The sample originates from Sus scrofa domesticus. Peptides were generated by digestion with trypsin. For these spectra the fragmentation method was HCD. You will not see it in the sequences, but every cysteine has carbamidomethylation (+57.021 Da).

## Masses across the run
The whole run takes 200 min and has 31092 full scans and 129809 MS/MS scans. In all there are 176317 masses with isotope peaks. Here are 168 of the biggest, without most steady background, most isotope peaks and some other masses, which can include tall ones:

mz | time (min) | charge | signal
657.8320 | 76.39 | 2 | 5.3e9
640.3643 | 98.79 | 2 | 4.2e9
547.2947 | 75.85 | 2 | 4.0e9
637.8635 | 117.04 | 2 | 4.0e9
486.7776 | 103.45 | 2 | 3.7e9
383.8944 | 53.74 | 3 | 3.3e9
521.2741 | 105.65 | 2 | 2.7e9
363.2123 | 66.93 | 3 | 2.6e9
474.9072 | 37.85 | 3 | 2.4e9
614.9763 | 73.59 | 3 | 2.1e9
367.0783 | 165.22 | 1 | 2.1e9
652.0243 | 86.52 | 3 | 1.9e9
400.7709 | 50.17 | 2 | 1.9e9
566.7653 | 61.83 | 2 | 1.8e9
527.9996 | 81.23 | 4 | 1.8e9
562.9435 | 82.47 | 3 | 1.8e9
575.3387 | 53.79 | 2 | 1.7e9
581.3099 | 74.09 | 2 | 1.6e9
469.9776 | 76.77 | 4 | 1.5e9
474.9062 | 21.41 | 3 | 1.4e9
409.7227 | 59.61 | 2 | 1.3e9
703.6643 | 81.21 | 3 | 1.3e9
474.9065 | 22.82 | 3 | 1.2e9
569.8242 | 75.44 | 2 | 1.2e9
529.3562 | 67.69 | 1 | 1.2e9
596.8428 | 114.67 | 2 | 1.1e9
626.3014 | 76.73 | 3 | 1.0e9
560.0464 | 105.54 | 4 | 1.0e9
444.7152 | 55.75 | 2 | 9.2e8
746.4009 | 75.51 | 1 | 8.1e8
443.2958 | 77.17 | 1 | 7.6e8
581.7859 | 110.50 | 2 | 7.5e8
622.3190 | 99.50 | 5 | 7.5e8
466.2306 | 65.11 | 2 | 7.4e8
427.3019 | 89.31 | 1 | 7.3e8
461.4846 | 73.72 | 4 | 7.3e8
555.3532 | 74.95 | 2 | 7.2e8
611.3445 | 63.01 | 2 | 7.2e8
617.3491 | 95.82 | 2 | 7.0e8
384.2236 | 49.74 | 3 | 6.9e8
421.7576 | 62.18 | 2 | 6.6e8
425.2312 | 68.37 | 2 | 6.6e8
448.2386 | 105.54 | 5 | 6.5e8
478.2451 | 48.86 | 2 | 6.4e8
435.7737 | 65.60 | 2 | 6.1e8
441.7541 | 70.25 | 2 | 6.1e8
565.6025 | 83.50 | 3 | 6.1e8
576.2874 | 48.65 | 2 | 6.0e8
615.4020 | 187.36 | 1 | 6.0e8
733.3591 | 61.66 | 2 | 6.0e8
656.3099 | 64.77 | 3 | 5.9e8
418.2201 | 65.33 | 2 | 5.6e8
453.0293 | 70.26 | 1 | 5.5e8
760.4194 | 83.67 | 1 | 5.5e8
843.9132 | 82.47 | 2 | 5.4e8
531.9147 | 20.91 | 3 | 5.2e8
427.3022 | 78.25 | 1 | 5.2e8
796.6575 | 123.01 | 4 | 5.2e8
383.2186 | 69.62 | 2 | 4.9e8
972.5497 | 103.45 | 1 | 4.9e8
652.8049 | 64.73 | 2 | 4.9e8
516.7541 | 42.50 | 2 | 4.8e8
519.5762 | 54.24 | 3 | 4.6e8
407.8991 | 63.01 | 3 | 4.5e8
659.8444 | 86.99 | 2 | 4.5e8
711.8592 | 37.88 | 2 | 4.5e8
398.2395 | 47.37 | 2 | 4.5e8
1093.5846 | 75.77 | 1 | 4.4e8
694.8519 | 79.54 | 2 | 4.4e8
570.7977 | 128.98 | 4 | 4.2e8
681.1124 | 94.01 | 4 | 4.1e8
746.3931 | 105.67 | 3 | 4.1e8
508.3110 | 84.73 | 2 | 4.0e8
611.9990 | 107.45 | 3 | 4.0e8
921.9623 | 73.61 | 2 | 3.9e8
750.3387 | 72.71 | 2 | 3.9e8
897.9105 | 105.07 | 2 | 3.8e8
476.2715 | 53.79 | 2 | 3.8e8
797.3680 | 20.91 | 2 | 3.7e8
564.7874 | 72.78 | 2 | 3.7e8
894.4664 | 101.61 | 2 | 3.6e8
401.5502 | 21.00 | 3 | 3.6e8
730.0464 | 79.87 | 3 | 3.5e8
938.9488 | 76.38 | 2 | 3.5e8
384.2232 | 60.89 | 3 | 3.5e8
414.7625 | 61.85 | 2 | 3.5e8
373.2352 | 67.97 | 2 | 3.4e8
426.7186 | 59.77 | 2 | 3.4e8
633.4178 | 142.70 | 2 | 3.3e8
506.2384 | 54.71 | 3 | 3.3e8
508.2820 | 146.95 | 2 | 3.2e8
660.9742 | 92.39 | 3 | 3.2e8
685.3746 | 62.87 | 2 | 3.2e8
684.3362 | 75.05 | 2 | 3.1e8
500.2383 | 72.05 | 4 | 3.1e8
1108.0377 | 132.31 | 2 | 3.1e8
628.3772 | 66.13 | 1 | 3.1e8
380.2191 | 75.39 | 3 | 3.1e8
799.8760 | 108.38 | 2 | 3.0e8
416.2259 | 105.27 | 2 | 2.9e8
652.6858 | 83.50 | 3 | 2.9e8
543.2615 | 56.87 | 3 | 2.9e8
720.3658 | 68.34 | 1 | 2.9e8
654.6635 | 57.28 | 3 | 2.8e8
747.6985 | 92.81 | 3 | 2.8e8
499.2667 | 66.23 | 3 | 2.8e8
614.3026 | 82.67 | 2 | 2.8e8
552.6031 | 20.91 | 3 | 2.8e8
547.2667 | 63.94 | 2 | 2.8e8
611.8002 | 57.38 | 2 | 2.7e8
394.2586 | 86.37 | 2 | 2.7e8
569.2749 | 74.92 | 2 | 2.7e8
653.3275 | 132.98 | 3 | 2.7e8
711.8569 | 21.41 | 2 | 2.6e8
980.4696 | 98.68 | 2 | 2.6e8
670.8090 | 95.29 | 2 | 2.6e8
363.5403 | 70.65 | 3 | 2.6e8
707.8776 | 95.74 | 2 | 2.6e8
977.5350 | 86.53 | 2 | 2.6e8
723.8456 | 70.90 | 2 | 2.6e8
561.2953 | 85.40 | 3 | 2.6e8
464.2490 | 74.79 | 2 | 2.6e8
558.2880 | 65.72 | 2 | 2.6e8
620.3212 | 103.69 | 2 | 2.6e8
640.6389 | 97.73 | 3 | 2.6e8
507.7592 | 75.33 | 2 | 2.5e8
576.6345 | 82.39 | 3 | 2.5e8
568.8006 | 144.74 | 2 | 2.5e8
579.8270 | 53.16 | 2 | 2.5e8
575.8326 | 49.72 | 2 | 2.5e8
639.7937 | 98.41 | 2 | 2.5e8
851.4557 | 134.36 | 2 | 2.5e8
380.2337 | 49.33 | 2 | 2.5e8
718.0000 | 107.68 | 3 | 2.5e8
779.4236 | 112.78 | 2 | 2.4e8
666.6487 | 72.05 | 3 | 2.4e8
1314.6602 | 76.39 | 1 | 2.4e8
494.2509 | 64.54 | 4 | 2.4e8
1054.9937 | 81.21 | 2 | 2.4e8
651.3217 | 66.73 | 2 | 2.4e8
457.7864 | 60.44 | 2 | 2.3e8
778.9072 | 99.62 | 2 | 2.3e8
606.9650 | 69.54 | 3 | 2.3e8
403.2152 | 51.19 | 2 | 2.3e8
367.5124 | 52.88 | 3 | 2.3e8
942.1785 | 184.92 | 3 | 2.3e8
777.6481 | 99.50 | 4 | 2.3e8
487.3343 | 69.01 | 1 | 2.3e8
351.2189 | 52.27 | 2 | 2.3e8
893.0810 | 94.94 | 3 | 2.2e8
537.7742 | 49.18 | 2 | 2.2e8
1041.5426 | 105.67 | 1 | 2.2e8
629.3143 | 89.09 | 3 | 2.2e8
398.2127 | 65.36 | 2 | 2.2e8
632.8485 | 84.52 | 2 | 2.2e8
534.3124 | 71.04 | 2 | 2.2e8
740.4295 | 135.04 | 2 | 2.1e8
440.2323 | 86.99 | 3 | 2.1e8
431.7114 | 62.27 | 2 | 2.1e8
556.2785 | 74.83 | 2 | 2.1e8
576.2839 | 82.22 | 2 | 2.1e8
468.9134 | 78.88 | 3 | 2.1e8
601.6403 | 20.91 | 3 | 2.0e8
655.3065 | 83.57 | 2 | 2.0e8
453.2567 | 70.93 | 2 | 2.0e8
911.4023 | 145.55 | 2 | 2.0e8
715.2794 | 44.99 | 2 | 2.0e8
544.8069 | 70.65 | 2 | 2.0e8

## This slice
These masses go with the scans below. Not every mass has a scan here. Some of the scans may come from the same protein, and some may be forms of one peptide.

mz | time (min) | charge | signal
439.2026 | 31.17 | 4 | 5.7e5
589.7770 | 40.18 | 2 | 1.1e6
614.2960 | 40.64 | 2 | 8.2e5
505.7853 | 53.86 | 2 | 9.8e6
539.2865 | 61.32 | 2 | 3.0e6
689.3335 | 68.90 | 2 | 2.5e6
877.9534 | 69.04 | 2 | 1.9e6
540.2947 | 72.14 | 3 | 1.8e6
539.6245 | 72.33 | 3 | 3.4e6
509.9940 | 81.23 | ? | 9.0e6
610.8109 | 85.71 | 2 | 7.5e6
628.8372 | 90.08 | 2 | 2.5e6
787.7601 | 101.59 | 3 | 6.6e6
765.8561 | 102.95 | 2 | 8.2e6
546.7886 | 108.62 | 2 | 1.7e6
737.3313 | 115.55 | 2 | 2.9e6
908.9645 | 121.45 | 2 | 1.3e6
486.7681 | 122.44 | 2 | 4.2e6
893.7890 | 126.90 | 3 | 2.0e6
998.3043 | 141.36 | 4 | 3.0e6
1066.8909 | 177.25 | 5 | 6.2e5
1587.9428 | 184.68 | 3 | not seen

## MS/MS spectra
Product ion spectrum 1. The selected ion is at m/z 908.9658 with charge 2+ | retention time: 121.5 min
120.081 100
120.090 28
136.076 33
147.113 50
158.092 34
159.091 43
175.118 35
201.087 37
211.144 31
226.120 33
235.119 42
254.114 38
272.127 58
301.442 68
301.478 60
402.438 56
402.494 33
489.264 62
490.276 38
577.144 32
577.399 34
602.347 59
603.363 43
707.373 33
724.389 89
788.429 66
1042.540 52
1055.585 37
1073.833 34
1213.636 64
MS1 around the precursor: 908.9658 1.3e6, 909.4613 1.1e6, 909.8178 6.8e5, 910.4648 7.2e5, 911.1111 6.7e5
Identified fragments: 147.113 y1 | 489.264 y4 | 602.347 y5 | 788.429 y6 | 1055.585 y9 | 1213.636 y11 | 201.087 b2 | 272.127 b3 | 254.114 b3-H2O | 211.144 internal PI | 120.081 immonium F | 159.091 immonium W
Rank 1: EAAFGQGTGPIWLNEVK (confident, 99%)
Protein: Scavenger receptor cysteine-rich type 1 protein M130 (CD163, Q2VL90)

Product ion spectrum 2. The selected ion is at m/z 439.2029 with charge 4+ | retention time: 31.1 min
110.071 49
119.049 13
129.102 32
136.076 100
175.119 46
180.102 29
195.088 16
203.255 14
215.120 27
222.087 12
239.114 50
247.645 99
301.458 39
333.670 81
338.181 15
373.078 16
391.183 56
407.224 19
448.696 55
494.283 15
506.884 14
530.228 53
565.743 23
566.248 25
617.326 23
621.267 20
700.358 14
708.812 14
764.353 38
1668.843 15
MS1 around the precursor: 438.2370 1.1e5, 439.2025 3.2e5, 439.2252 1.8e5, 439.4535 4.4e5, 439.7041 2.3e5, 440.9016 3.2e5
Identified fragments: 175.119 y1 | 494.283 y3 | 247.645 y3++ | 333.670 y5++ | 391.183 y6++ | 448.696 y7++ | 530.228 y8++ | 565.743 y9++ | 708.812 y12++ | 338.181 b3 | 621.267 y10-NH3++ | 239.114 internal TH | 110.071 immonium H | 136.076 immonium Y | 566.248 y9++ isotope
Rank 1: VTHTGQAYDDGDYRR (confident, 99%)
Protein: NADH dehydrogenase [ubiquinone] iron-sulfur protein 6, mitochondrial (NDUFS6, A0A4X1THU2)

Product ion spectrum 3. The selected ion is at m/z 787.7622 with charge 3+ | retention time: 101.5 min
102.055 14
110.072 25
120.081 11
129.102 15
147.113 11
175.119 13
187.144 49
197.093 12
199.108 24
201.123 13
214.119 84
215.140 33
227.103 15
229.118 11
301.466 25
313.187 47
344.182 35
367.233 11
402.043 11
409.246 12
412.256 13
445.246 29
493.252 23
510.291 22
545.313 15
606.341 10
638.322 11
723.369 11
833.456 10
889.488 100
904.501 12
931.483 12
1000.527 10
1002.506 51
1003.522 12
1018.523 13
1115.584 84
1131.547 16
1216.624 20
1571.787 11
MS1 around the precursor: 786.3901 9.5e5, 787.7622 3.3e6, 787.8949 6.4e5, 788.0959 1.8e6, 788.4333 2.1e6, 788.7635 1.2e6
Identified fragments: 175.119 y1 | 889.488 y7 | 445.246 y7++ | 1018.523 y8 | 1115.584 y9 | 1216.624 y10 | 214.119 b2 | 313.187 b3 | 412.256 b4 | 904.501 b9 | 1000.527 y8-H2O | 197.093 b2-NH3 | 199.108 internal TP | 227.103 internal PE | 493.252 internal HNLQ | 102.055 immonium E | 110.072 immonium H | 120.081 immonium F
Rank 1: VNVVLGAHNLQTPEPTQQIFR (confident, 99%)
Protein: Proteinase 3 (PRTN3, A0A8D1FI46)

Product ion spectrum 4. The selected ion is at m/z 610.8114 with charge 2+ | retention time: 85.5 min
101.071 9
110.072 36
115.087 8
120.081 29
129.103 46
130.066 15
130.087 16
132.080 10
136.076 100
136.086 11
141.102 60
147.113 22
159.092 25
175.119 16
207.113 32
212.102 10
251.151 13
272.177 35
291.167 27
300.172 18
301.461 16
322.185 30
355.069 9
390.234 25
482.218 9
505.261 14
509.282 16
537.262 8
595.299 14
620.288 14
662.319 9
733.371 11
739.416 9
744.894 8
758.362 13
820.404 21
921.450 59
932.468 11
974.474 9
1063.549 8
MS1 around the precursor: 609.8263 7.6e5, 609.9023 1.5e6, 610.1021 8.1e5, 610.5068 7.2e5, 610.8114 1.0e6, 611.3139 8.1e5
Identified fragments: 147.113 y1 | 291.167 y3 | 390.234 y4 | 505.261 y5 | 620.288 y6 | 733.371 y7 | 820.404 y8 | 921.450 y9 | 300.172 b2 | 129.103 y1-H2O | 130.087 y1-NH3 | 272.177 a2 | 159.092 immonium W
Rank 1: IWTSIDDVGSK (confident, 99%)
Protein: Basigin (BSG, A0A0B8RT65)

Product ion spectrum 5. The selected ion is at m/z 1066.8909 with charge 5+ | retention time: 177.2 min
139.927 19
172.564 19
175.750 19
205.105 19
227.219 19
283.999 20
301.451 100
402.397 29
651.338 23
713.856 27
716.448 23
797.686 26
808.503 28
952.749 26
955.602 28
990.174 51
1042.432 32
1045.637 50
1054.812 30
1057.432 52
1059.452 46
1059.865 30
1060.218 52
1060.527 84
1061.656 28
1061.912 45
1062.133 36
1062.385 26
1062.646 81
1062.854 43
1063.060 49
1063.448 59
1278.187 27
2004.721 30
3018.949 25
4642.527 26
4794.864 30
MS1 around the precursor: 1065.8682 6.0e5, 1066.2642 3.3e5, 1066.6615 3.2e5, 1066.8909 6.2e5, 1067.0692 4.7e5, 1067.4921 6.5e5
Identified fragments: no ion series assigned
Rank 1: unknown

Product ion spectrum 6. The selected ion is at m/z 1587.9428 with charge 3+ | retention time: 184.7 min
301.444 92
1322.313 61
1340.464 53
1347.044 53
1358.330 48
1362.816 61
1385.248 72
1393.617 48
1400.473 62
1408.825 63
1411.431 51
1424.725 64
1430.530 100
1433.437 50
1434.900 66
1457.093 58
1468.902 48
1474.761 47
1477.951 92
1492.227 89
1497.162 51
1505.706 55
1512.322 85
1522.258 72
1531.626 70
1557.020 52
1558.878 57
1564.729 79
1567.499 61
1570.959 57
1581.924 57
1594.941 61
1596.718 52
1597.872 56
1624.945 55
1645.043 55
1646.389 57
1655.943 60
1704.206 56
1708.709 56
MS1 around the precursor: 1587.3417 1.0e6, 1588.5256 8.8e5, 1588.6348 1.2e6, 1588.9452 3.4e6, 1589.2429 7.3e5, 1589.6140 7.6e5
Identified fragments: no ion series assigned
Rank 1: not identified

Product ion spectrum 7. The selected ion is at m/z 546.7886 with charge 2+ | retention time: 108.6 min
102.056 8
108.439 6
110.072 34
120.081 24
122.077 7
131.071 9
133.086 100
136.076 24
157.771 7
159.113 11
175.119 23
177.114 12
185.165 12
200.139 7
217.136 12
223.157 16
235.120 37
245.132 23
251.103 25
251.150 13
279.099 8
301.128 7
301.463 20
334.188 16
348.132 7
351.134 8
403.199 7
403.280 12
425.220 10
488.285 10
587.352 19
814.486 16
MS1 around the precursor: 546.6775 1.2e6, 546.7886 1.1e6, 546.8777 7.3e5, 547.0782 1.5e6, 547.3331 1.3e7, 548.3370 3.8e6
Identified fragments: 175.119 y1 | 488.285 y4 | 587.352 y5 | 814.486 y7 | 279.099 b2 | 251.103 a2 | 102.056 immonium E | 136.076 immonium Y
Rank 1: DYNLVEALR (confident, 98%)
Protein: Serpin family D member 1 (SERPIND1, A0A8D0JJ69)

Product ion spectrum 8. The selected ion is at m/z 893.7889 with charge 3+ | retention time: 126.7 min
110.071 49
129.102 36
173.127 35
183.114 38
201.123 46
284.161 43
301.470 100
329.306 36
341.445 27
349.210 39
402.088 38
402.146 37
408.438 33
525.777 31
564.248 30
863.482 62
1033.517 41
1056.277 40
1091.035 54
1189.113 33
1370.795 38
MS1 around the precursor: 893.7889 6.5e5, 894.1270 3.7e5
Identified fragments: 349.210 y3 | 863.482 y8 | 1033.517 y18++ | 1091.035 y19++ | 1189.113 y21++ | 201.123 b2 | 129.102 y1-H2O | 183.114 b2-H2O | 284.161 b3-H2O | 173.127 a2
Rank 1: ISTPVDTNNRDMMLNIINSSITTK picked at isotope +1 (probable, 90%)
Protein: T-complex protein 1 subunit gamma (CCT3, A0A8D1CRG2)

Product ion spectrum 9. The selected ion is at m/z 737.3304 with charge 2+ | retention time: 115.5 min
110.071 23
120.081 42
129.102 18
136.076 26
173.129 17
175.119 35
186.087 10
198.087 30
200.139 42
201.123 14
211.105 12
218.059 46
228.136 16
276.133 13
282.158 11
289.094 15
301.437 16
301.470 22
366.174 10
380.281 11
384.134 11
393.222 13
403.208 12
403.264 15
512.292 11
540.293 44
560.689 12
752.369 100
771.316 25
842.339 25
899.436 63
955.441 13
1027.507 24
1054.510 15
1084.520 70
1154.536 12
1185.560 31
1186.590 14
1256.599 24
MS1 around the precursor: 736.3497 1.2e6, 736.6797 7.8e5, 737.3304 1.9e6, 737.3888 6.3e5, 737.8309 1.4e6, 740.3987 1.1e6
Identified fragments: 175.119 y1 | 393.222 y3 | 540.293 y4 | 752.369 y6 | 899.436 y7 | 1027.507 y8 | 1084.520 y9 | 1185.560 y10 | 1256.599 y11 | 218.059 b2 | 289.094 b3 | 186.087 internal GQ | 276.133 internal QF | 120.081 immonium F
Rank 1: GCATGQFPDFFAR (confident, 99%)
Protein: Proteinase 3 (PRTN3, A0A8D1FI46)

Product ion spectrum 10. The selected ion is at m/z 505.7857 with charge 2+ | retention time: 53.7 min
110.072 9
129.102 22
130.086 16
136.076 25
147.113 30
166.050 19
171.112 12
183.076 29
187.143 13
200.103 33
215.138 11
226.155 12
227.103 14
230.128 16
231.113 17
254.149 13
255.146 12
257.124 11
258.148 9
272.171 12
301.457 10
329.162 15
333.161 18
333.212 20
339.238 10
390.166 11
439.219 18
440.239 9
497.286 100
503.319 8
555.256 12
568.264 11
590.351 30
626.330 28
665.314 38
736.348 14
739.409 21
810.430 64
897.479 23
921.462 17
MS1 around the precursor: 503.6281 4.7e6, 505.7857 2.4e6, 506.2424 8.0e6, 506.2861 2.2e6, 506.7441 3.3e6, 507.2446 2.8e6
Identified fragments: 272.171 y2 | 497.286 y4 | 626.330 y5 | 897.479 y8 | 171.112 b2 | 739.409 b7 | 255.146 y2-NH3 | 440.239 y8-H2O++ | 254.149 b3-H2O
Rank 1: LGTLEPQPR (confident, 99%)
Protein: Proteinase 3 (PRTN3, A0A8D1FI46)
Probably co-isolated: AQGYSGLSVK/2 at m/z 505.27, with 147.113 y1 | 200.103 b2 | 257.124 b3 | 333.212 y3 | 503.319 y5 | 590.351 y6

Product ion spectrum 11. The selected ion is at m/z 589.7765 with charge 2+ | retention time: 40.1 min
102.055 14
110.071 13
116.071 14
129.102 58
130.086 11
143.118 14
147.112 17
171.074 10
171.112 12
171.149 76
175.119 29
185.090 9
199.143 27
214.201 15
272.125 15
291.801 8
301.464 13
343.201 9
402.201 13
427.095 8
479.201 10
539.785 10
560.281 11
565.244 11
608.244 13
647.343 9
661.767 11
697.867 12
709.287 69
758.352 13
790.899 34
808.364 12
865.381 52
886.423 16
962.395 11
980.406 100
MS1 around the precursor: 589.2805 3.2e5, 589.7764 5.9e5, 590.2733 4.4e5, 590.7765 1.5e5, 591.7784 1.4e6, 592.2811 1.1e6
Identified fragments: 175.119 y1 | 479.201 y4 | 608.244 y5 | 709.287 y6 | 808.364 y7 | 865.381 y8 | 980.406 y9 | 199.143 b2 | 962.395 y9-H2O | 171.149 a2 | 272.125 internal VDG | 102.055 immonium E
Rank 1: VVDGVTECSGR (confident, 99%)
Protein: Scavenger receptor cysteine-rich type 1 protein M130 (CD163, Q2VL90)

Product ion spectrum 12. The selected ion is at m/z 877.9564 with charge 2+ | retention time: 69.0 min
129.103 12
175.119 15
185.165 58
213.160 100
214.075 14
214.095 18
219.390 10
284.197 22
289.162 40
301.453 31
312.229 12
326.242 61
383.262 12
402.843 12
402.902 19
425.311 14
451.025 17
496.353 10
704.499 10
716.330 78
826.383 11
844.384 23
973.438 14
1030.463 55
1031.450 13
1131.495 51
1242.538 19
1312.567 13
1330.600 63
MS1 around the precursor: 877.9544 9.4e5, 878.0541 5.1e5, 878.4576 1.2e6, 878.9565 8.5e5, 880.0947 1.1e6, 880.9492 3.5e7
Identified fragments: 175.119 y1 | 289.162 y2 | 716.330 y6 | 844.384 y7 | 973.438 y8 | 1030.463 y9 | 1131.495 y10 | 1330.600 y12 | 213.160 b2 | 326.242 b3 | 425.311 b4 | 496.353 b5 | 826.383 y7-H2O | 1242.538 y11-NH3 | 1312.567 y12-H2O | 185.165 a2 | 284.197 internal LVA | 312.229 internal VLV | 383.262 internal VLVA
Rank 1: IVLVAQTGEQPSQDNR (confident, 99%)
Protein: Protein 4.2 (A0A8D1MWJ5)

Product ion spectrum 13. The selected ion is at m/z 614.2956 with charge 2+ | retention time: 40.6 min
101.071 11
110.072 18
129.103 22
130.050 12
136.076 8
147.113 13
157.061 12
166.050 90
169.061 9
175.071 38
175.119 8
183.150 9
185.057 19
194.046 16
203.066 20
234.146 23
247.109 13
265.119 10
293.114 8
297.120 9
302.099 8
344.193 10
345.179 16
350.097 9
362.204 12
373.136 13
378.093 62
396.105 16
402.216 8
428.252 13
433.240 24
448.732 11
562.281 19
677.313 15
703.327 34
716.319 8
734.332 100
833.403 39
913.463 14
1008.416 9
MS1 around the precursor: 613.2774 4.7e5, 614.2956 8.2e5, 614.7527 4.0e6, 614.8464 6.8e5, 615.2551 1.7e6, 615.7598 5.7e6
Identified fragments: 147.113 y1 | 703.327 y7 | 913.463 y9 | 129.103 y1-H2O | 169.061 b2-H2O | 297.120 b3-H2O | 734.332 b7-NH3 | 101.071 immonium Q
Rank 1: EGQPIPESGDAK (probable, 90%)
Protein: Signal-induced proliferation-associated protein 1 (SIPA1, A0A8D1FQX2)

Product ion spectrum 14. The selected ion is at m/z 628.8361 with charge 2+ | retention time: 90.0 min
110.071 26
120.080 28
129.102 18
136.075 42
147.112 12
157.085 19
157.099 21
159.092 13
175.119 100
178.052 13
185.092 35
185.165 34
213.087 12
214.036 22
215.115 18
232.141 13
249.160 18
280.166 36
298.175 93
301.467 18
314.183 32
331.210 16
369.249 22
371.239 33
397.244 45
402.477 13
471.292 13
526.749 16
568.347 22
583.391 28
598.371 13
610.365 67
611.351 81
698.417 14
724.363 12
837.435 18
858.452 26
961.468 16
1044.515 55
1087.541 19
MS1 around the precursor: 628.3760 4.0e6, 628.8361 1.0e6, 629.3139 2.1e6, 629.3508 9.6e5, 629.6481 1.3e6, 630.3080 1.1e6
Identified fragments: 175.119 y1 | 371.239 y3 | 583.391 y5 | 698.417 y6 | 858.452 y7 | 1044.515 y9 | 185.165 a2
Rank 1: VLGECDLVPVR (confident, 99%)
Protein: Protein 4.2 (A0A8D1MWJ5)

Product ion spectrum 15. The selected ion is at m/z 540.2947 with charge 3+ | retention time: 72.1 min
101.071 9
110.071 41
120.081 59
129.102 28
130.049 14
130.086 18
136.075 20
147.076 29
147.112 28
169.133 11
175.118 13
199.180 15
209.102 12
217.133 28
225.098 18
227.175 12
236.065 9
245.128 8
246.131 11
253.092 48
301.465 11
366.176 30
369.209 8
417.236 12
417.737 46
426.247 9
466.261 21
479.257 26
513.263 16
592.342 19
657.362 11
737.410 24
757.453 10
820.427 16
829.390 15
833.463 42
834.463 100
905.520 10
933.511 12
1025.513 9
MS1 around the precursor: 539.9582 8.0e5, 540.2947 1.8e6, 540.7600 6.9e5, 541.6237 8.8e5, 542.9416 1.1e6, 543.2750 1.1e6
Identified fragments: 147.112 y1 | 829.390 y7 | 1025.513 y9 | 513.263 y9++ | 253.092 b2 | 366.176 b3 | 479.257 b4 | 592.342 b5 | 129.102 y1-H2O | 130.086 y1-NH3 | 225.098 a2 | 110.071 immonium H
Rank 1: DHLLIPVSHSELEK picked at isotope +2 (probable, 90%)
Protein: Dimethylarginine dimethylaminohydrolase 1 (DDAH1, A0A8D0QIB4)

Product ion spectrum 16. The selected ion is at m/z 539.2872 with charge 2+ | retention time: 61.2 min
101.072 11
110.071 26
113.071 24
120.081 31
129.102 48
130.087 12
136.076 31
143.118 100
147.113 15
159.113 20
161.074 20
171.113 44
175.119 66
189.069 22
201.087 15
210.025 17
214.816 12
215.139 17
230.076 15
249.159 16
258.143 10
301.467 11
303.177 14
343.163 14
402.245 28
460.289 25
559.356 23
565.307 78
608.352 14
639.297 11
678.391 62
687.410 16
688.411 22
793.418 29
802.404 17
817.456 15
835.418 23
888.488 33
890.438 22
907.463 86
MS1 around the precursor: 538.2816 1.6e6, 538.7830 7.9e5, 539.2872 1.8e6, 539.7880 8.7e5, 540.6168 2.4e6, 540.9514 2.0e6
Identified fragments: 175.119 y1 | 303.177 y2 | 402.245 y3 | 565.307 y4 | 678.391 y5 | 793.418 y6 | 907.463 y7 | 171.113 b2 | 890.438 y7-NH3 | 143.118 a2 | 230.076 internal ND | 343.163 internal NDL | 101.072 immonium Q | 136.076 immonium Y
Rank 1: AVNDLYVQR (confident, 99%)
Protein: Serpin family D member 1 (SERPIND1, A0A8D0JJ69)

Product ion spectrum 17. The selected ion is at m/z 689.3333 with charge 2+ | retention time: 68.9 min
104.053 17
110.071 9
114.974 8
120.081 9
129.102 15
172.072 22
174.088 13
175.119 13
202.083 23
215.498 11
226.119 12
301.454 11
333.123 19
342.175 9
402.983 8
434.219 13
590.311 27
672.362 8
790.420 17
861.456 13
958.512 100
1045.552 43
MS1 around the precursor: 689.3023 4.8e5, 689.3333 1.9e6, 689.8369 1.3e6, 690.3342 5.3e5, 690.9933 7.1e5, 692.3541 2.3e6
Identified fragments: 175.119 y1 | 434.219 y3 | 590.311 y5 | 790.420 y7 | 861.456 y8 | 958.512 y9 | 1045.552 y10 | 202.083 b2 | 333.123 b3 | 672.362 y6-NH3 | 174.088 a2 | 104.053 immonium M
Rank 1: NSMSPATVGVVCR (confident, 99%)
Protein: Scavenger receptor cysteine-rich type 1 protein M130 (CD163, Q2VL90)

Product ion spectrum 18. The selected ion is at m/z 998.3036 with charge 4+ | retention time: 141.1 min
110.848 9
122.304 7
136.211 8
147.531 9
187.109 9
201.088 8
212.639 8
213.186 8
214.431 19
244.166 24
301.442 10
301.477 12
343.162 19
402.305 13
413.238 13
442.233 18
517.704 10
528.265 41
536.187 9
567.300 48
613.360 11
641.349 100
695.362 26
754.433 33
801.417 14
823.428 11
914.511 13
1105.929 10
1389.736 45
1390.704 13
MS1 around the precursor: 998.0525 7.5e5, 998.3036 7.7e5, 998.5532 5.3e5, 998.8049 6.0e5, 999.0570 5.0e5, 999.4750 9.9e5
Identified fragments: 567.300 y5 | 1389.736 y12 | 695.362 y12++ | 343.162 b3 | 442.233 b4
Rank 1: LNDVLLLQLDRPATLNTQVAVAQLPQQDQLLPHGTR picked at isotope +1 (possible, 55%)
Protein: Proteinase 3 (PRTN3, A0A8D1FI46), if the peptide is right

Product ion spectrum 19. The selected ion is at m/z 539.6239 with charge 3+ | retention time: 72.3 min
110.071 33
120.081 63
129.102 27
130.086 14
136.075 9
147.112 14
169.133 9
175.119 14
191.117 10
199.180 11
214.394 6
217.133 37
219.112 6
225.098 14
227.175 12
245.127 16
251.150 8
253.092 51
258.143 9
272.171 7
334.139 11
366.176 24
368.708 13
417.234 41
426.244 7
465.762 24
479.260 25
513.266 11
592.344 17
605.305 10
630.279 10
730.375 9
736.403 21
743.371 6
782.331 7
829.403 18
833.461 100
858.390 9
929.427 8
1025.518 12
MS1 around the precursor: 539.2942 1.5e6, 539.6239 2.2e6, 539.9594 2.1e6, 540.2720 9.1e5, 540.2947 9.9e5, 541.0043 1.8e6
Identified fragments: 147.112 y1 | 829.403 y7 | 1025.518 y9 | 513.266 y9++ | 253.092 b2 | 366.176 b3 | 479.260 b4 | 592.344 b5 | 129.102 y1-H2O | 130.086 y1-NH3 | 258.143 y2-H2O | 225.098 a2 | 110.071 immonium H
Rank 1: DHLLIPVSHSELEK (confident, 99%)
Protein: Dimethylarginine dimethylaminohydrolase 1 (DDAH1, A0A8D0QIB4)

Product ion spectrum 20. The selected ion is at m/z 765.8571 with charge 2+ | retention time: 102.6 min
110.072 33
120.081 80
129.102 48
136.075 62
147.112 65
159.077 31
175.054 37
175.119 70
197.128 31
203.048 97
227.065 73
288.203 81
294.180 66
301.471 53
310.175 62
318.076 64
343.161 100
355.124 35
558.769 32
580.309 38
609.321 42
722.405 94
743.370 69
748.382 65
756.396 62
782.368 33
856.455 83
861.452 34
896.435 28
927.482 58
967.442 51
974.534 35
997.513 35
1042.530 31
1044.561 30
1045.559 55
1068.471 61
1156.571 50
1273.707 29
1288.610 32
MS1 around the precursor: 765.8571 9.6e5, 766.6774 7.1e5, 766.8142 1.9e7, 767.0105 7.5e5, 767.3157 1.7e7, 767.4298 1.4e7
Identified fragments: 175.119 y1 | 288.203 y2 | 580.309 y4 | 743.370 y5 | 856.455 y6 | 927.482 y7 | 1042.530 y8 | 1156.571 y9 | 159.077 b2 | 136.075 immonium Y
Rank 1: TGSENDALYEYLR (confident, 99%)
Protein: C-type lectin domain family 3 member B (CLEC3B, A0A4X1TEJ3)

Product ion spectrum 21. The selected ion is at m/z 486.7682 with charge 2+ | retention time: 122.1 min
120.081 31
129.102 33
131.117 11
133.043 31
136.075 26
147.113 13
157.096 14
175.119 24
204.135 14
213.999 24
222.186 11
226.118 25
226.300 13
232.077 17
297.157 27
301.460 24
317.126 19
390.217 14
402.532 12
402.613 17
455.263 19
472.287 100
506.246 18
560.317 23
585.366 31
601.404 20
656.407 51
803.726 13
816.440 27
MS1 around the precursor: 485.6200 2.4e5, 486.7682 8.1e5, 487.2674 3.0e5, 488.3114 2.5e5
Identified fragments: 175.119 y1 | 472.287 y4 | 585.366 y5 | 656.407 y6 | 317.126 b3 | 455.263 y4-NH3 | 133.043 a1
Rank 1: CGVALSIPR (likely, 80%)
Protein: a variant or close relative of Scavenger receptor cysteine-rich type 1 protein M130 (CD163, Q2VL90), if the peptide is right

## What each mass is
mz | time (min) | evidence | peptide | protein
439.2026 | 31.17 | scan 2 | VTHTGQAYDDGDYRR | NDUFS6
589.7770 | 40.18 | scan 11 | VVDGVTECSGR | CD163
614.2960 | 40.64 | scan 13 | EGQPIPESGDAK | SIPA1
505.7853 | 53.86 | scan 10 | LGTLEPQPR | PRTN3
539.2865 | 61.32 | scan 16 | AVNDLYVQR | SERPIND1
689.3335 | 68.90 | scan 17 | NSMSPATVGVVCR | CD163
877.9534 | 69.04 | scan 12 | IVLVAQTGEQPSQDNR | Protein 4.2 (A0A8D1MWJ5)
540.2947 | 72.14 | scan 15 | DHLLIPVSHSELEK picked at isotope +2 | DDAH1
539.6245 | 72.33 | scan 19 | DHLLIPVSHSELEK | DDAH1
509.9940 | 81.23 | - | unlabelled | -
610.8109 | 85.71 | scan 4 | IWTSIDDVGSK | BSG
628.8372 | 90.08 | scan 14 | VLGECDLVPVR | Protein 4.2 (A0A8D1MWJ5)
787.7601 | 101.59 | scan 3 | VNVVLGAHNLQTPEPTQQIFR | PRTN3
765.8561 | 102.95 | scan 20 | TGSENDALYEYLR | CLEC3B
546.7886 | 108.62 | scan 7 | DYNLVEALR | SERPIND1
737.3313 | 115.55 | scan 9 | GCATGQFPDFFAR | PRTN3
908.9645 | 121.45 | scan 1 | EAAFGQGTGPIWLNEVK | CD163
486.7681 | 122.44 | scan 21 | CGVALSIPR (uncertain) | a variant or close relative of CD163, if the peptide is right
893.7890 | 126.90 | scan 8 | ISTPVDTNNRDMMLNIINSSITTK picked at isotope +1 | CCT3
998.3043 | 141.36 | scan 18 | LNDVLLLQLDRPATLNTQVAVAQLPQQDQLLPHGTR picked at isotope +1 (uncertain) | PRTN3, if the peptide is right
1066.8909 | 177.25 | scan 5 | unlabelled | -
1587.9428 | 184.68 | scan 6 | unlabelled | -

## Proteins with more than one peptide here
- Scans 1, 11 and 17: 3 peptides of Scavenger receptor cysteine-rich type 1 protein M130 (CD163, Q2VL90). These scans cover residues 267-277, 852-864 and 980-996 of its 1115 residues. Scan 21 may belong here too.
- Scans 3, 9 and 10: 3 peptides of Proteinase 3 (PRTN3, A0A8D1FI46). These scans cover residues 83-103, 162-170 and 225-237 of its 268 residues. Scan 18 may belong here too.
- Scans 7 and 16: 2 peptides of Serpin family D member 1 (SERPIND1, A0A8D0JJ69). These scans cover residues 238-246 and 420-428 of its 517 residues.
- Scans 12 and 14: 2 peptides of Protein 4.2 (A0A8D1MWJ5). These scans cover residues 59-74 and 358-368 of its 688 residues.